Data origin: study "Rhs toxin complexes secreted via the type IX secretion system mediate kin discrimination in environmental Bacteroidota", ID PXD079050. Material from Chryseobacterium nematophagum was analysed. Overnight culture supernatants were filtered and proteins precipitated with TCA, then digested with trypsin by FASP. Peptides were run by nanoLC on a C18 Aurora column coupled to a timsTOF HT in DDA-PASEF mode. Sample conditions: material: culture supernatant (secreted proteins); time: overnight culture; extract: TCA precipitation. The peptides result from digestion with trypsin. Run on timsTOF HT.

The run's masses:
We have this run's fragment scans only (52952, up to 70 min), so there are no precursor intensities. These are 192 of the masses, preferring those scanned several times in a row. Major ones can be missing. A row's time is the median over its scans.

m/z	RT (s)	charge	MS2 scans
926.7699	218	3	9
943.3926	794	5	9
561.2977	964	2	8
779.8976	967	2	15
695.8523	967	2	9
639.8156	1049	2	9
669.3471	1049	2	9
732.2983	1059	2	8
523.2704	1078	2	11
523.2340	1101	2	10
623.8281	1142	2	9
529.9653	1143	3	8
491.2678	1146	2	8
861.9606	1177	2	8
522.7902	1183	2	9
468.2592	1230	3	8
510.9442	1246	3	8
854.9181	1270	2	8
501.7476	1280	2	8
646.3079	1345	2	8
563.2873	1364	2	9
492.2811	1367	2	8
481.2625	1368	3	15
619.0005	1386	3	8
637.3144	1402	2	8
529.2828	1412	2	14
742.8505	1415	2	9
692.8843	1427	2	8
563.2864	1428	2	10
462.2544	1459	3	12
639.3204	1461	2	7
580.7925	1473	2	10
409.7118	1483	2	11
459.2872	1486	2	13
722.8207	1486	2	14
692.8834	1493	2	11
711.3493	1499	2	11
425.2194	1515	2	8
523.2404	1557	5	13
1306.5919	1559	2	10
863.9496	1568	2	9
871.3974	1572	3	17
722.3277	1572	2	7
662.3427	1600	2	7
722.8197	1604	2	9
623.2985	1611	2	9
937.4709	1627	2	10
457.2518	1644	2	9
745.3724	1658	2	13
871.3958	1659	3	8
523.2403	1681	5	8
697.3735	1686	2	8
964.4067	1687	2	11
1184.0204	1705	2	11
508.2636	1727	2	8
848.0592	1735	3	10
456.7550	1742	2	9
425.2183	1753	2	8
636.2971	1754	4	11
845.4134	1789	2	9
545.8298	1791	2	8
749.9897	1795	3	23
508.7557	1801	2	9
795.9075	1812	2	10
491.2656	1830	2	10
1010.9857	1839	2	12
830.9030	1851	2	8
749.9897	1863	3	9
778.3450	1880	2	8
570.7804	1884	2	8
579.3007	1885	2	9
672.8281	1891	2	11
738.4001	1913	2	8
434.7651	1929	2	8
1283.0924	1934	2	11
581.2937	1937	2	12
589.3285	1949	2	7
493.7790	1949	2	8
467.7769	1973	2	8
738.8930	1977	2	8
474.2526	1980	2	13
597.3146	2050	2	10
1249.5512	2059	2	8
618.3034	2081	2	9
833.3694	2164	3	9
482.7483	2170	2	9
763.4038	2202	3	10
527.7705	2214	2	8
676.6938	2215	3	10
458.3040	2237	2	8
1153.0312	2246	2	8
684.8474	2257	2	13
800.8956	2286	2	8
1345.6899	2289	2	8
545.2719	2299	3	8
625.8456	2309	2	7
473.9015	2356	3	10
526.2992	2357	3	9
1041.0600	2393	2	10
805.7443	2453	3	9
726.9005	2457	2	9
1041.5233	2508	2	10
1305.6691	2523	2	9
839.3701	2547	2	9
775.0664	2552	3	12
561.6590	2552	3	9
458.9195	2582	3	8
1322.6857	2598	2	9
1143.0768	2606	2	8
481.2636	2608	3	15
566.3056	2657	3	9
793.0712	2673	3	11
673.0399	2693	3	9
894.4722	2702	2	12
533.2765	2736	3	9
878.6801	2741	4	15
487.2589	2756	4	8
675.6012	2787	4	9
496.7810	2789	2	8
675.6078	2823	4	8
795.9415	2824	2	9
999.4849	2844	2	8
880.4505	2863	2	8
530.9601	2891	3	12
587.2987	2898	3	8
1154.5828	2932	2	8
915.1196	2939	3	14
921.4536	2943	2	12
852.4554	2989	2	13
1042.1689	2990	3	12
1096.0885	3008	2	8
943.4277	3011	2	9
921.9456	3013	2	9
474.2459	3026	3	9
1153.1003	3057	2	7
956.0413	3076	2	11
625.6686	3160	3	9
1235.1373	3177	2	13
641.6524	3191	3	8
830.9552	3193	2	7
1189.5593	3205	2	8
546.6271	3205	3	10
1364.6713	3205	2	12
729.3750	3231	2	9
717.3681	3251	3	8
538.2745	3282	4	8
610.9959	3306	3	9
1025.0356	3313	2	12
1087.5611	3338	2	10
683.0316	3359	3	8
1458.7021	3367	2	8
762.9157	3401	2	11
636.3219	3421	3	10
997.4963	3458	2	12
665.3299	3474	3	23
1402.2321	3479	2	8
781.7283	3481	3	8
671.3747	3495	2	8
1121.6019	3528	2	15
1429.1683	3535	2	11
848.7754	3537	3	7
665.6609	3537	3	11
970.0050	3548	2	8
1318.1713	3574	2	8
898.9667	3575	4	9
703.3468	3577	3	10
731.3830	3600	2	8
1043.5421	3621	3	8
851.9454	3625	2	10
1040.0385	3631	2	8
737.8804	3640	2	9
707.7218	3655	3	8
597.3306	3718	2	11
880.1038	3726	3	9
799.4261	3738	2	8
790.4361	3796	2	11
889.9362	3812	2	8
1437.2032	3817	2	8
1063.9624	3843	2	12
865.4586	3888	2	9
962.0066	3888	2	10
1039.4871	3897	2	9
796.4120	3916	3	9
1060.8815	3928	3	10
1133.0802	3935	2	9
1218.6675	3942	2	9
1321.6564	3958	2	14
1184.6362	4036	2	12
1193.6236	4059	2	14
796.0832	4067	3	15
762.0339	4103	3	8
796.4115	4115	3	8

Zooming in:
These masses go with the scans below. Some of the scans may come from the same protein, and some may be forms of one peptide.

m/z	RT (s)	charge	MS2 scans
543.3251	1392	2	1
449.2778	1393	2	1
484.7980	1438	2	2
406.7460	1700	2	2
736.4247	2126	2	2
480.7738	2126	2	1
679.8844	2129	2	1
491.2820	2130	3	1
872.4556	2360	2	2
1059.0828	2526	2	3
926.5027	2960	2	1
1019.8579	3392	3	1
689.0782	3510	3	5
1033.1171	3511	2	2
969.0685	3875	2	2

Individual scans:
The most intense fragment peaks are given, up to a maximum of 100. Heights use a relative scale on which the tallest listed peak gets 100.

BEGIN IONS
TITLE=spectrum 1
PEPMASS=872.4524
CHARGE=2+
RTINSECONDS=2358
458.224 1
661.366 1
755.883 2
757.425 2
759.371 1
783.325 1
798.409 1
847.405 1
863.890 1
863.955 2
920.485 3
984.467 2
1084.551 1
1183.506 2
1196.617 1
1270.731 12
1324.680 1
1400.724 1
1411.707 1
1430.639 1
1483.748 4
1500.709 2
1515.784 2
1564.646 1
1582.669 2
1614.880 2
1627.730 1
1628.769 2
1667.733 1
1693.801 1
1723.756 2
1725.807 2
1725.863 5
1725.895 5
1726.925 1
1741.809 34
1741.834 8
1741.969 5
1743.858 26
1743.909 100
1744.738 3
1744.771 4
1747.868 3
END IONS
Proposed peptide: ELRNENIDVIQWSK, probability 0.90
Protein: Transcription termination/antitermination protein NusA (nusA, A0A3M7LHM1)
Marked peaks:
mz,ion
661.366,y5
1614.880,y13
984.467,b8
1196.617,b10
1324.680,b11
755.883,b12++
1483.748,y12-H2O

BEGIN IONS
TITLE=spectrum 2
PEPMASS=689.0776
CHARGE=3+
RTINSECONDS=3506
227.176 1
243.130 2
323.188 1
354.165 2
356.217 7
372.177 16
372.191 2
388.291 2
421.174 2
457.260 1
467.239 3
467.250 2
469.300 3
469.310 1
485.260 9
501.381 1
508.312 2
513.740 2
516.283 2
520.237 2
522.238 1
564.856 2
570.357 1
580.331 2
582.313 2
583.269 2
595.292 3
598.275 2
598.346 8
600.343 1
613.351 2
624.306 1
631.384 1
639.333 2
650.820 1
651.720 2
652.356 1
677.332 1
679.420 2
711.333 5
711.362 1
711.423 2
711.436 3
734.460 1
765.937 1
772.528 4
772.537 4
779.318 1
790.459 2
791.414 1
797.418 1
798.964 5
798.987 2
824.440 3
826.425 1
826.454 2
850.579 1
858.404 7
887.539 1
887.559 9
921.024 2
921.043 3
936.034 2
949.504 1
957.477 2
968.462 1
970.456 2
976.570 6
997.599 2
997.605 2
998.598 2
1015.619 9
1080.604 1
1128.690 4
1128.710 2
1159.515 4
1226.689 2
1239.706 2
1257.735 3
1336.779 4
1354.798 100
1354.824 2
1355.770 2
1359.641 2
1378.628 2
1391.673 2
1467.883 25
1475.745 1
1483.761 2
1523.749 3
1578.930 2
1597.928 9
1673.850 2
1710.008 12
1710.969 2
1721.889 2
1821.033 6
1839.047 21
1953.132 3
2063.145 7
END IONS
Proposed peptide: LLELEIPEIQDGTIILKK, probability 0.99
Protein: Transcription termination/antitermination protein NusA (nusA, A0A3M7LHM1)
Marked peaks:
mz,ion
388.291,y3
501.381,y4
772.528,y7
887.559,y8
1015.619,y9
508.312,y9++
1128.690,y10
564.856,y10++
1257.735,y11
1354.798,y12
1467.883,y13
798.964,y14++
1710.008,y15
1839.047,y16
976.570,y17++
227.176,b2
356.217,b3
469.300,b4
598.346,b5
711.423,b6
997.605,y9-H2O
998.598,y9-NH3
1336.779,y12-H2O
1578.930,y14-H2O
1821.033,y16-H2O
580.331,b5-H2O
354.165,int(ELE-H2O)
372.177,int(ELE)
485.260,int(LELE)
583.269,int(PEIQD)

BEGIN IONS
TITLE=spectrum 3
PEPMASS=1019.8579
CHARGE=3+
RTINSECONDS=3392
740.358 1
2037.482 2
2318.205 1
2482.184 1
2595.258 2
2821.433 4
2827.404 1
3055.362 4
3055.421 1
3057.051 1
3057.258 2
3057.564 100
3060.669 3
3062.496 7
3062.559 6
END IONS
Proposed peptide: HVILLDDEGNEFILPKENQIPSDFFK, probability 0.60; or another sequence or form, probability 0.40
Protein: Transcription termination/antitermination protein NusA (nusA, A0A3M7LHM1), if the peptide is right
Marked peaks:
mz,ion
740.358,y6
2482.184,y21
2595.258,y22
2821.433,y24
2318.205,b20
3057.564,precursor

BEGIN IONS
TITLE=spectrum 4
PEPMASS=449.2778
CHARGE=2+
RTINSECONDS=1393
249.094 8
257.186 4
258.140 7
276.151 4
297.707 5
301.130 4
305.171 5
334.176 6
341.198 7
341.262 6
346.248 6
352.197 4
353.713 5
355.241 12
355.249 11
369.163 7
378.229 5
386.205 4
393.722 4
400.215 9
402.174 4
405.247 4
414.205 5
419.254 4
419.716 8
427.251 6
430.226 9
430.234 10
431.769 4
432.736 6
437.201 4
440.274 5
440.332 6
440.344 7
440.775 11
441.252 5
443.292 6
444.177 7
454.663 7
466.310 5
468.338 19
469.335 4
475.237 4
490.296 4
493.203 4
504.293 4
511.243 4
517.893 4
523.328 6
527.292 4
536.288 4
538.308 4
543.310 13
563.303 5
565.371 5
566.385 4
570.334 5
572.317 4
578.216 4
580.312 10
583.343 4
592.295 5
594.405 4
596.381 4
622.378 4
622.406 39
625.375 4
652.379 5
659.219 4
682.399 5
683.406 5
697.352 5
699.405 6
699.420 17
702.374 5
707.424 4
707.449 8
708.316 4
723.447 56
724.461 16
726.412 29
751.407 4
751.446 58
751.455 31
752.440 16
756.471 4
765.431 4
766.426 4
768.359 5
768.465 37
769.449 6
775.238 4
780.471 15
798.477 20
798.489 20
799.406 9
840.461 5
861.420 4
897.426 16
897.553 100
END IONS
Proposed peptide: VVRIPGEK, probability 0.99
Protein: Transcription termination/antitermination protein NusA (nusA, A0A3M7LHM1)
Marked peaks:
mz,ion
276.151,y2
430.226,y4
543.310,y5
699.420,y6
798.489,y7
355.249,b3
468.338,b4
565.371,b5
622.406,b6
751.446,b7
258.140,y2-H2O
682.399,y6-NH3
780.471,y7-H2O
723.447,a7
440.274,precursor-H2O++
897.553,precursor

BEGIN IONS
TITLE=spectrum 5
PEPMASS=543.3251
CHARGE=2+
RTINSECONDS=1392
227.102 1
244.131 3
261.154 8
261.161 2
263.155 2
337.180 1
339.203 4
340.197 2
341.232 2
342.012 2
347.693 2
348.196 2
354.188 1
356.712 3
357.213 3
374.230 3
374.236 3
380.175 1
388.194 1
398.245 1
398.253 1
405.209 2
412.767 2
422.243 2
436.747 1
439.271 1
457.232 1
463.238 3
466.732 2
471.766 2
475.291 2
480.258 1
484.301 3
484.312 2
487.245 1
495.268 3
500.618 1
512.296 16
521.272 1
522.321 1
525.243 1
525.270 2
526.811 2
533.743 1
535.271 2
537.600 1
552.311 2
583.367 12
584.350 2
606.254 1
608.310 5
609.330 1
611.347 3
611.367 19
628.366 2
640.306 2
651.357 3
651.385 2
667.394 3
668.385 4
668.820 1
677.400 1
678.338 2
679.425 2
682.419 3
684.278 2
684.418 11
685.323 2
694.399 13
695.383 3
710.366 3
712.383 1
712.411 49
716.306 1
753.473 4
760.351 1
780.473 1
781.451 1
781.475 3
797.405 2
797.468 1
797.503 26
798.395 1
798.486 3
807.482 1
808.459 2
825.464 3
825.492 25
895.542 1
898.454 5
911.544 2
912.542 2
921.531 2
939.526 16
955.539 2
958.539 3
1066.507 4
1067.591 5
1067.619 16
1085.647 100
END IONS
Proposed peptide: RALGNVTINK, probability 0.99
Protein: Transcription termination/antitermination protein NusA (nusA, A0A3M7LHM1)
Marked peaks:
mz,ion
261.154,y2
374.236,y3
475.291,y4
341.232,b3
398.253,b4
512.296,b5
611.367,b6
712.411,b7
356.712,b7++
825.492,b8
939.526,b9
244.131,y2-NH3
357.213,y3-NH3
911.544,y9-H2O
495.268,b5-NH3
694.399,b7-H2O
695.383,b7-NH3
348.196,b7-NH3++
807.482,b8-H2O
808.459,b8-NH3
921.531,b9-H2O
484.301,a5
583.367,a6
684.418,a7
797.503,a8
1085.647,precursor
912.542,y9-H2O M+1

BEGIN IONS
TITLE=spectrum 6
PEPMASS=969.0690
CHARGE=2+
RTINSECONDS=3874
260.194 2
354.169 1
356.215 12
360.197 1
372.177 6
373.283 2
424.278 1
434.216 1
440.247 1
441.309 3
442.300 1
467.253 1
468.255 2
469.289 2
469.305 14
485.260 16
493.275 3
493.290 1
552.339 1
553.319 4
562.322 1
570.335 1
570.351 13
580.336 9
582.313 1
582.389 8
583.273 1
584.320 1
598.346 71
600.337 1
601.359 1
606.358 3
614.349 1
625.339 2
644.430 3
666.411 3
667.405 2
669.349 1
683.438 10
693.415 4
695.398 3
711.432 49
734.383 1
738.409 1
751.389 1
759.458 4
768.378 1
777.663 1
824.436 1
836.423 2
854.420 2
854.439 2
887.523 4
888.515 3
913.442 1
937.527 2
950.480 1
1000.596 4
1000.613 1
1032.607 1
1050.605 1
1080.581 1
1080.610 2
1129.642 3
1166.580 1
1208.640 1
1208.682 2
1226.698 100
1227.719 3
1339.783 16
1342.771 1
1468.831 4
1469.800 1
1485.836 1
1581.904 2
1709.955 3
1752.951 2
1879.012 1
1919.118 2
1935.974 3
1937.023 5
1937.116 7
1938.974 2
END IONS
Relative to scan 2, this peptide measures about 128.09 Da lighter. Recurring here: scan 2's b3, b4, b5 and b6. Shifted by that mass: that scan's y7 to 644.430 (y6 here), y8 to 759.458 (y7 here), y9 to 887.523 (y8 here), y10 to 1000.596 (y9 here), y11 to 1129.642 (y10 here).
Proposed peptide: LLELEIPEIQDGTIILK, probability 0.99
Protein: Transcription termination/antitermination protein NusA (nusA, A0A3M7LHM1)
Marked peaks:
mz,ion
260.194,y2
373.283,y3
644.430,y6
759.458,y7
887.523,y8
1000.596,y9
1129.642,y10
1226.698,y11
1339.783,y12
1468.831,y13
1581.904,y14
356.215,b3
469.305,b4
598.346,b5
711.432,b6
937.527,b8
1050.605,b9
1208.682,y11-H2O
580.336,b5-H2O
693.415,b6-H2O
1032.607,b9-H2O
441.309,a4
570.351,a5
683.438,a6
1937.116,precursor
372.177,int(ELE)
485.260,int(LELE)
583.273,int(PEIQD)

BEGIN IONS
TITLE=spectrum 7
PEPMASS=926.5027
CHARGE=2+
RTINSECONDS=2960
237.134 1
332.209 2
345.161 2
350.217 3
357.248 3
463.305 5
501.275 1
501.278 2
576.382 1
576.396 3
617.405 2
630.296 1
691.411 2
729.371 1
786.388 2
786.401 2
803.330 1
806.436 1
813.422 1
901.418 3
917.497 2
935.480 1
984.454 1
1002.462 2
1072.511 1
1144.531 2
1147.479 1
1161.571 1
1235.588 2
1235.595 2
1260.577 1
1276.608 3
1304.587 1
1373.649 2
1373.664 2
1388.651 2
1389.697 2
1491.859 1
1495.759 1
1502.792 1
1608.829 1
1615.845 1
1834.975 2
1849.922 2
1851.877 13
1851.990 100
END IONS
Proposed peptide: HVILLDDEGNEFILPK, probability 0.99
Protein: Transcription termination/antitermination protein NusA (nusA, A0A3M7LHM1)
Marked peaks:
mz,ion
357.248,y3
617.405,y5
917.497,y8
1161.571,y10
1276.608,y11
1389.697,y12
1502.792,y13
1615.845,y14
237.134,b2
350.217,b3
463.305,b4
576.382,b5
691.411,b6
806.436,b7
935.480,b8
1235.588,b11
1495.759,b13
1608.829,b14
1144.531,y10-NH3
630.296,y11-NH3++
332.209,b3-H2O
1851.990,precursor
Likely co-fragmented peptide: NMVTGAAQMDGAILVC[+57.0215]AATDGPMPQTR (3+, m/z 926.11): b3 345.161, y4 501.275, y6 729.371, y7 786.388, y8 901.418, y9 1002.462, b12 1147.479, b14 1373.649

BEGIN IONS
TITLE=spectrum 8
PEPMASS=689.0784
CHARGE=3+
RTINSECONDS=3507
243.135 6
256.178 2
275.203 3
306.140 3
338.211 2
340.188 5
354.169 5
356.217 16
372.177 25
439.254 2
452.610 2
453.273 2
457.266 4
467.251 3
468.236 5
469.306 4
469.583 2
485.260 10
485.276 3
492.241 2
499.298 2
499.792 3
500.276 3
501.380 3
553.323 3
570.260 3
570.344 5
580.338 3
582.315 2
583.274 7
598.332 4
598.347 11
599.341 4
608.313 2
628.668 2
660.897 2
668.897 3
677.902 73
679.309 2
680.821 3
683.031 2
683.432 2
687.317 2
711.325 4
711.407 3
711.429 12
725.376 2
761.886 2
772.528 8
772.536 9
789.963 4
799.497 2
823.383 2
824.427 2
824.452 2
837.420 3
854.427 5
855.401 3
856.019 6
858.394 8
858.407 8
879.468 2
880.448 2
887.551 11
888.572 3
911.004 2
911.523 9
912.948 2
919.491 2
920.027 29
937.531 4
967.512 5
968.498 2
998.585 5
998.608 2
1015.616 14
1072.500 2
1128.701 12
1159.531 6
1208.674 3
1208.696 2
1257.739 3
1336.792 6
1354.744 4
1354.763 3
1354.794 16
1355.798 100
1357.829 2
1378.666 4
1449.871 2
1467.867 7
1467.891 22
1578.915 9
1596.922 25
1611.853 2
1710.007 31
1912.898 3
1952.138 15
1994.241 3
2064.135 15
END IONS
The same precursor as scan 2 and at about the same time. The peaks in common include scan 2's y7, y8, y9, y10, y11, y12, y13 and y15.
Proposed peptide: LLELEIPEIQDGTIILKK, probability 0.99
Protein: Transcription termination/antitermination protein NusA (nusA, A0A3M7LHM1)
Marked peaks:
mz,ion
275.203,y2
501.380,y4
772.528,y7
887.551,y8
1015.616,y9
1128.701,y10
1257.739,y11
1354.794,y12
677.902,y12++
1467.867,y13
1596.922,y14
1710.007,y15
920.027,y16++
1952.138,y17
356.217,b3
469.306,b4
598.347,b5
711.429,b6
937.531,b8
998.585,y9-NH3
499.298,y9-H2O++
499.792,y9-NH3++
1336.792,y12-H2O
668.897,y12-H2O++
1449.871,y13-H2O
1578.915,y14-H2O
789.963,y14-H2O++
911.523,y16-NH3++
338.211,b3-H2O
580.338,b5-H2O
683.432,a6
243.135,int(LE)
340.188,int(EIP)
354.169,int(ELE-H2O)
372.177,int(ELE)
453.273,int(LEIP)
485.260,int(LELE)
583.274,int(PEIQD)

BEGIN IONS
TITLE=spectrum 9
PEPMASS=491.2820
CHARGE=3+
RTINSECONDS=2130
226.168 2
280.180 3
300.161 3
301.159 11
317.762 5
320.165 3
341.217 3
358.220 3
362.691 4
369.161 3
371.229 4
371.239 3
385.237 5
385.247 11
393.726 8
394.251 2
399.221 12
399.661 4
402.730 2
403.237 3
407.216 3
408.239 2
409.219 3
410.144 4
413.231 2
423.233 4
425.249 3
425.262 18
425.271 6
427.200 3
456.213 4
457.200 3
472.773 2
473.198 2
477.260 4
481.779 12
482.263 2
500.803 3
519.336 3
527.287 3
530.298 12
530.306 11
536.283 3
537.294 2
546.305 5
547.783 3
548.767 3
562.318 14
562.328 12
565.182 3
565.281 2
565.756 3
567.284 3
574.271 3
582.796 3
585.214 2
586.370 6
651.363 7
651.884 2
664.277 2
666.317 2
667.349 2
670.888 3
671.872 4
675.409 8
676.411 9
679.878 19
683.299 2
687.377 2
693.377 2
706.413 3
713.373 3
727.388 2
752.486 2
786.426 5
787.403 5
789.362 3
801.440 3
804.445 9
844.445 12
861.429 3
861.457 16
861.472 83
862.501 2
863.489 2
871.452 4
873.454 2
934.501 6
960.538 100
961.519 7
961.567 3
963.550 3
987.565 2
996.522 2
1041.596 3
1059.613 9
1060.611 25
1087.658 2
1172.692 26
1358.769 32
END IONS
Proposed peptide: IGEIVVGEIHHIR, probability 0.99
Protein: Transcription termination/antitermination protein NusA (nusA, A0A3M7LHM1)
Marked peaks:
mz,ion
425.262,y3
562.318,y4
675.409,y5
804.445,y6
402.730,y6++
861.472,y7
960.538,y8
1059.613,y9
530.306,y9++
1172.692,y10
651.363,y11++
1358.769,y12
679.878,y12++
300.161,b3
408.239,y3-NH3
786.426,y6-H2O
393.726,y6-H2O++
844.445,y7-NH3
1041.596,y9-H2O
670.888,y12-H2O++
399.221,int(GEIV)

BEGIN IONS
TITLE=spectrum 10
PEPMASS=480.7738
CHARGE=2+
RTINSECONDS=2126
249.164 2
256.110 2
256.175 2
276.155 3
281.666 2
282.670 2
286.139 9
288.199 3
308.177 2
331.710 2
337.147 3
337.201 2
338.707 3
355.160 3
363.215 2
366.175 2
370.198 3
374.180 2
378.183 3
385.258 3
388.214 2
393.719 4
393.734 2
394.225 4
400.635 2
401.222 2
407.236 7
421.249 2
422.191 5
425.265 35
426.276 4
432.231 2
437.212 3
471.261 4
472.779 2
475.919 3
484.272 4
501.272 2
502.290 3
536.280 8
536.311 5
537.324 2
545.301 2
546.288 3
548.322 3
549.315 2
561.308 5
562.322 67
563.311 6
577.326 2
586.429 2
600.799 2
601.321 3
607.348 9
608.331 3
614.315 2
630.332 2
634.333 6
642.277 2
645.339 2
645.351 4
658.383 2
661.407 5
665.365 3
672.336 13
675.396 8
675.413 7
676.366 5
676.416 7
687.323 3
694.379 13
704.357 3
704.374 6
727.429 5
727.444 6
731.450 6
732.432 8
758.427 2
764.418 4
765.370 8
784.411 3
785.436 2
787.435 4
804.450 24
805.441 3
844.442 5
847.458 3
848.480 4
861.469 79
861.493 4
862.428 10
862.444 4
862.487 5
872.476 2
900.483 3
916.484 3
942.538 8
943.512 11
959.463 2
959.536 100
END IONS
Relative to scan 9, this peptide measures about 511.29 Da lighter. Recurring here: scan 9's y3, y4, y5, y6 and y7.
Proposed peptide: VGEIHHIR, probability 0.99
Protein: Transcription termination/antitermination protein NusA (nusA, A0A3M7LHM1)
Marked peaks:
mz,ion
288.199,y2
425.265,y3
562.322,y4
281.666,y4++
675.413,y5
804.450,y6
861.469,y7
286.139,b3
536.280,b5
393.719,b7++
545.301,y4-NH3
658.383,y5-NH3
787.435,y6-NH3
844.442,y7-NH3
437.212,int(GEIH)

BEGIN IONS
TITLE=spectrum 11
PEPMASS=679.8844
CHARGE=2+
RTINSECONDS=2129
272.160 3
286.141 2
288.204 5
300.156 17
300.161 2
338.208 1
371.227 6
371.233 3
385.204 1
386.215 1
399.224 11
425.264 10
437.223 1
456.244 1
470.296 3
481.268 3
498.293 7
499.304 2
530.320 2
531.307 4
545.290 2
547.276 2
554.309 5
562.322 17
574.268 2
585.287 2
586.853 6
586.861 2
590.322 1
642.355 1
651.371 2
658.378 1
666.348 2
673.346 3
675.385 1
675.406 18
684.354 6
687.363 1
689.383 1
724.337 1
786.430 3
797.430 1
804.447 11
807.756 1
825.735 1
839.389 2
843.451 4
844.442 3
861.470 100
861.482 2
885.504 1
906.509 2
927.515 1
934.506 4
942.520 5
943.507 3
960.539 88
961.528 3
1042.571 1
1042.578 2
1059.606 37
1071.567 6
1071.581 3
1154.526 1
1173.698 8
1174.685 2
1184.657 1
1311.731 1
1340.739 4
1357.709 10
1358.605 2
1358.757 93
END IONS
Compared with scan 9, this peptide measures about 113.07 Da lighter. Shared peaks include that scan's y3, y4, y5, y6, y7, y8, y9 and y11++.
Proposed peptide: GEIVVGEIHHIR, probability 0.99
Protein: Transcription termination/antitermination protein NusA (nusA, A0A3M7LHM1)
Marked peaks:
mz,ion
288.204,y2
425.264,y3
562.322,y4
675.406,y5
804.447,y6
861.470,y7
960.539,y8
1059.606,y9
586.853,y10++
651.371,y11++
300.156,b3
399.224,b4
498.293,b5
684.354,b7
934.506,b9
1071.567,b10
545.290,y4-NH3
658.378,y5-NH3
844.442,y7-NH3
942.520,y8-H2O
943.507,y8-NH3
1042.578,y9-NH3
666.348,b7-H2O
272.160,a3
371.227,a4
470.296,a5
906.509,a9
1358.757,precursor
286.141,int(VGE)

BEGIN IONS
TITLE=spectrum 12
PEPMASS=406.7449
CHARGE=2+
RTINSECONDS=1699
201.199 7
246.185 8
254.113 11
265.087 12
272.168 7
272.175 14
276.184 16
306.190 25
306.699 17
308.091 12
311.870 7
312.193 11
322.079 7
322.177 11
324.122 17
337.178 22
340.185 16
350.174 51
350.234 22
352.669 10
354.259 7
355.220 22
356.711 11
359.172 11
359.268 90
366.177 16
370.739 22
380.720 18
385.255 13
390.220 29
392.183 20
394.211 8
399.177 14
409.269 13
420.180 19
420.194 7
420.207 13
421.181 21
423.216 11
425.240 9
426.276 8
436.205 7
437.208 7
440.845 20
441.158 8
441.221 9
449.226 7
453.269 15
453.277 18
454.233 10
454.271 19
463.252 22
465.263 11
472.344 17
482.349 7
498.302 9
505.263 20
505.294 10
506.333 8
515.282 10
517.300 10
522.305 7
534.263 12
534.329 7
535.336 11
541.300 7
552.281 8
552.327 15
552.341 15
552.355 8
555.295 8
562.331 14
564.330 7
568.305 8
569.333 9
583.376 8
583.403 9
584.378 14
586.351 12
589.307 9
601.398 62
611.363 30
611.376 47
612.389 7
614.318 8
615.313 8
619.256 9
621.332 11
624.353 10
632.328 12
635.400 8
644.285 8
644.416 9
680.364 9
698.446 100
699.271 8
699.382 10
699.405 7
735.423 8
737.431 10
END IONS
Proposed peptide: NPEILVK, probability 0.90
Protein: Transcription termination/antitermination protein NusA (nusA, A0A3M7LHM1)
Marked peaks:
mz,ion
246.185,y2
359.268,y3
472.344,y4
601.398,y5
698.446,y6
454.233,b4
583.376,y5-H2O
584.378,y5-NH3
324.122,b3-NH3
437.208,b4-NH3
453.277,int(PEIL)
552.341,int(PEILV)

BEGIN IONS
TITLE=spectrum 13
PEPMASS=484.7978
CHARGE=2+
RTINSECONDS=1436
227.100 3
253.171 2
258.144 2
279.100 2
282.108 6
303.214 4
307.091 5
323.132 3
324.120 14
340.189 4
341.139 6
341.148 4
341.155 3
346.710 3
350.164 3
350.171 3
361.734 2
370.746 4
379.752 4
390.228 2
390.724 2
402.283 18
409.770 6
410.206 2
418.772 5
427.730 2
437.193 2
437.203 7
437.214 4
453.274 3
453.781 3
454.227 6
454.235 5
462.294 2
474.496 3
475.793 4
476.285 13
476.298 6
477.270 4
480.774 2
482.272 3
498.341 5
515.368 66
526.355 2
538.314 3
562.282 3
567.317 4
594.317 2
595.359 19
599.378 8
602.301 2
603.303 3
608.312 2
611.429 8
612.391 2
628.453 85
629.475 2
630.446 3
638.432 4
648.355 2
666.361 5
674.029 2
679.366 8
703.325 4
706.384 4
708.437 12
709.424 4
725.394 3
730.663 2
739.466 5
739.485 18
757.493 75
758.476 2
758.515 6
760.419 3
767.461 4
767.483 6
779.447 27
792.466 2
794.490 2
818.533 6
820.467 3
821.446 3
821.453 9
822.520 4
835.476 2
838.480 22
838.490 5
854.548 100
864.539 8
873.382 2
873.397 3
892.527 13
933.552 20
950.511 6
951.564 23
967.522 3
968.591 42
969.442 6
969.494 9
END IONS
Against scan 12, the neutral mass is about 156.11 Da heavier. The peaks in common include scan 12's b4. Moved by the same mass: that scan's y2 to 402.283 (y3 here), y3 to 515.368 (y4 here), y4 to 628.453 (y5 here), y5 to 757.493 (y6 here), y6 to 854.548 (y7 here).
Proposed peptide: NPEILVKR, probability 0.99
Protein: Transcription termination/antitermination protein NusA (nusA, A0A3M7LHM1)
Marked peaks:
mz,ion
303.214,y2
402.283,y3
515.368,y4
628.453,y5
757.493,y6
854.548,y7
341.148,b3
454.227,b4
567.317,b5
794.490,b7
498.341,y4-NH3
611.429,y5-NH3
739.485,y6-H2O
418.772,y7-H2O++
323.132,b3-H2O
324.120,b3-NH3
437.203,b4-NH3
475.793,precursor-H2O++
476.285,precursor-NH3++
968.591,precursor
340.189,int(PEI)
453.274,int(PEIL)

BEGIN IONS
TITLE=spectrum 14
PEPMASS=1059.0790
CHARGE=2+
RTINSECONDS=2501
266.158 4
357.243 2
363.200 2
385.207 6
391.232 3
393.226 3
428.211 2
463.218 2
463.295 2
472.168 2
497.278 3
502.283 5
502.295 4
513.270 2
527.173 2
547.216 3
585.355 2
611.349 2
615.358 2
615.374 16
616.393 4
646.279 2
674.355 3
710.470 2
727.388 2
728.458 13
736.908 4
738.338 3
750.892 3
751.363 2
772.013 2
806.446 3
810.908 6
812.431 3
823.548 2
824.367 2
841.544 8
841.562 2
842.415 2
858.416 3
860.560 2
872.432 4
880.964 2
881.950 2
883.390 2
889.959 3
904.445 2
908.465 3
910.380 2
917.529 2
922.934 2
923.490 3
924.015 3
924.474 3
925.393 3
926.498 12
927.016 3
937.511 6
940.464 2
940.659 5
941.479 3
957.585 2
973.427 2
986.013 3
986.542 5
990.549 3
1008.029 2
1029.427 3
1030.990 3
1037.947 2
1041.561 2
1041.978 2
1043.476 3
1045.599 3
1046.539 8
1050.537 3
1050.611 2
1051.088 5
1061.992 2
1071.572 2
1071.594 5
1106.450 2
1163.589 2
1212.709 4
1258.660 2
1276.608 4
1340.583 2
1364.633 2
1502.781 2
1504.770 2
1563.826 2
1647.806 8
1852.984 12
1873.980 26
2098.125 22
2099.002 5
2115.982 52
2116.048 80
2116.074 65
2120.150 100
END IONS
Compared with scan 7, this peptide measures about 265.15 Da heavier. Shared peaks include that scan's y3, y11 and y13. Moved by the same mass: that scan's b2 to 502.283 (b4 here), b3 to 615.374 (b5 here), b4 to 728.458 (b6 here), b5 to 841.544 (b7 here), b7 to 1071.594 (b9 here).
Proposed peptide: HKHVILLDDEGNEFILPK, probability 0.99
Protein: Transcription termination/antitermination protein NusA (nusA, A0A3M7LHM1)
Marked peaks:
mz,ion
357.243,y3
1046.539,y9
1276.608,y11
1502.781,y13
926.498,y16++
990.549,y17++
266.158,b2
502.283,b4
615.374,b5
728.458,b6
841.544,b7
1071.594,b9
1647.806,b14
880.964,b15++
1873.980,b16
937.511,b16++
986.013,b17++
385.207,b3-H2O
872.432,b15-NH3++

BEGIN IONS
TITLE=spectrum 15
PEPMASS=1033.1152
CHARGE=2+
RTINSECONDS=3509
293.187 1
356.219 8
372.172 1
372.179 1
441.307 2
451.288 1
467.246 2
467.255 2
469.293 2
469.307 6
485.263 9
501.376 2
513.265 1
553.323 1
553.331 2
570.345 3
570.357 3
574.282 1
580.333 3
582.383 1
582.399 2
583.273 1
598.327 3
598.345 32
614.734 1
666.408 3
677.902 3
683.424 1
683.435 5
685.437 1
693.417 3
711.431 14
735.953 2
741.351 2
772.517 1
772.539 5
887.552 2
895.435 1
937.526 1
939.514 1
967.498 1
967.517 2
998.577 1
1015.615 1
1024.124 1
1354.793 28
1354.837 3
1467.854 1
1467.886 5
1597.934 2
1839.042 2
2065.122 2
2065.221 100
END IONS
Same neutral mass as scan 8, at another charge and at about the same time. The peaks in common include that scan's b6, b8, y4, y8, y9, y12, y12++ and y13.
Proposed peptide: LLELEIPEIQDGTIILKK, probability 0.99
Protein: Transcription termination/antitermination protein NusA (nusA, A0A3M7LHM1)
Marked peaks:
mz,ion
501.376,y4
887.552,y8
1015.615,y9
1354.793,y12
677.902,y12++
1467.886,y13
1839.042,y16
356.219,b3
469.307,b4
598.345,b5
711.431,b6
937.526,b8
451.288,b4-H2O
580.333,b5-H2O
693.417,b6-H2O
441.307,a4
683.435,a6
2065.221,precursor
372.179,int(ELE)
485.263,int(LELE)
583.273,int(PEIQD)

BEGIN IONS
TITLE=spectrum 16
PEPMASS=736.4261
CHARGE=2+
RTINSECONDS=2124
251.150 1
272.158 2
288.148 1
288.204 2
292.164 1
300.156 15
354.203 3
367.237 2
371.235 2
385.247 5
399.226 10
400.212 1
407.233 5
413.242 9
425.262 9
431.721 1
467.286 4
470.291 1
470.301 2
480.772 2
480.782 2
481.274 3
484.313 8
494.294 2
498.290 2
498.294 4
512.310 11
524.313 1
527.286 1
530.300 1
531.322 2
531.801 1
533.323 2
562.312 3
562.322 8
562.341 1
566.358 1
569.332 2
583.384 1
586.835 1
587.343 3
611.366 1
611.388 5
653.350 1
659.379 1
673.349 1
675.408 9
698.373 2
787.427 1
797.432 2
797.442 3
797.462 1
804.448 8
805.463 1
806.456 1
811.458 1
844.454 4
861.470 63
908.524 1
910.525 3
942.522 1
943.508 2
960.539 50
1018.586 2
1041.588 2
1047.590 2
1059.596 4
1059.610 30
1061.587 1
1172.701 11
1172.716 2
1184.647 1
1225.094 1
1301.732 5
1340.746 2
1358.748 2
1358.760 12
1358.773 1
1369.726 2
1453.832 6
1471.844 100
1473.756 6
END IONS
The same neutral mass as scan 9, in a different charge state and at about the same time. Recurring here: that scan's y5, y6, y7, y8, y9, y9++, y10 and y12.
Proposed peptide: IGEIVVGEIHHIR, probability 0.99
Protein: Transcription termination/antitermination protein NusA (nusA, A0A3M7LHM1)
Marked peaks:
mz,ion
288.204,y2
425.262,y3
562.322,y4
675.408,y5
804.448,y6
861.470,y7
960.539,y8
480.772,y8++
1059.610,y9
530.300,y9++
1172.701,y10
1301.732,y11
1358.748,y12
300.156,b3
413.242,b4
512.310,b5
797.442,b8
910.525,b9
1047.590,b10
1184.647,b11
787.427,y6-NH3
844.454,y7-NH3
942.522,y8-H2O
943.508,y8-NH3
1041.588,y9-H2O
1340.746,y12-H2O
494.294,b5-H2O
272.158,a3
385.247,a4
484.313,a5
1471.844,precursor
251.150,int(IH)
399.226,int(GEIV)

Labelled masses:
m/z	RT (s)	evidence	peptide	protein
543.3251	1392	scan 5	RALGNVTINK	nusA
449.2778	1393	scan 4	VVRIPGEK	nusA
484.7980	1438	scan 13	NPEILVKR	nusA
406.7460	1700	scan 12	NPEILVK	nusA
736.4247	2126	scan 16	IGEIVVGEIHHIR	nusA
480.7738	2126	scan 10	VGEIHHIR	nusA
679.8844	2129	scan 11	GEIVVGEIHHIR	nusA
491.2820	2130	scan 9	IGEIVVGEIHHIR	nusA
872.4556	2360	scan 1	ELRNENIDVIQWSK	nusA
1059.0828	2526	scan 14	HKHVILLDDEGNEFILPK	nusA
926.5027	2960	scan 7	HVILLDDEGNEFILPK	nusA
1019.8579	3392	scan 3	HVILLDDEGNEFILPKENQIPSDFFK (uncertain)	nusA, if the peptide is right
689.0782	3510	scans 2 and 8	LLELEIPEIQDGTIILKK	nusA
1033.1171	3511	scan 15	LLELEIPEIQDGTIILKK	nusA
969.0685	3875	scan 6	LLELEIPEIQDGTIILK	nusA

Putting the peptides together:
- Scans 1, 2, 4, 5, 6, 7, 8, 9, 10, 11, 12, 13, 14, 15 and 16: 12 peptides of Transcription termination/antitermination protein NusA (nusA, A0A3M7LHM1). These scans cover residues 137-167, 211-236 and 268-298 of its 411 residues. Scan 3 may belong here too.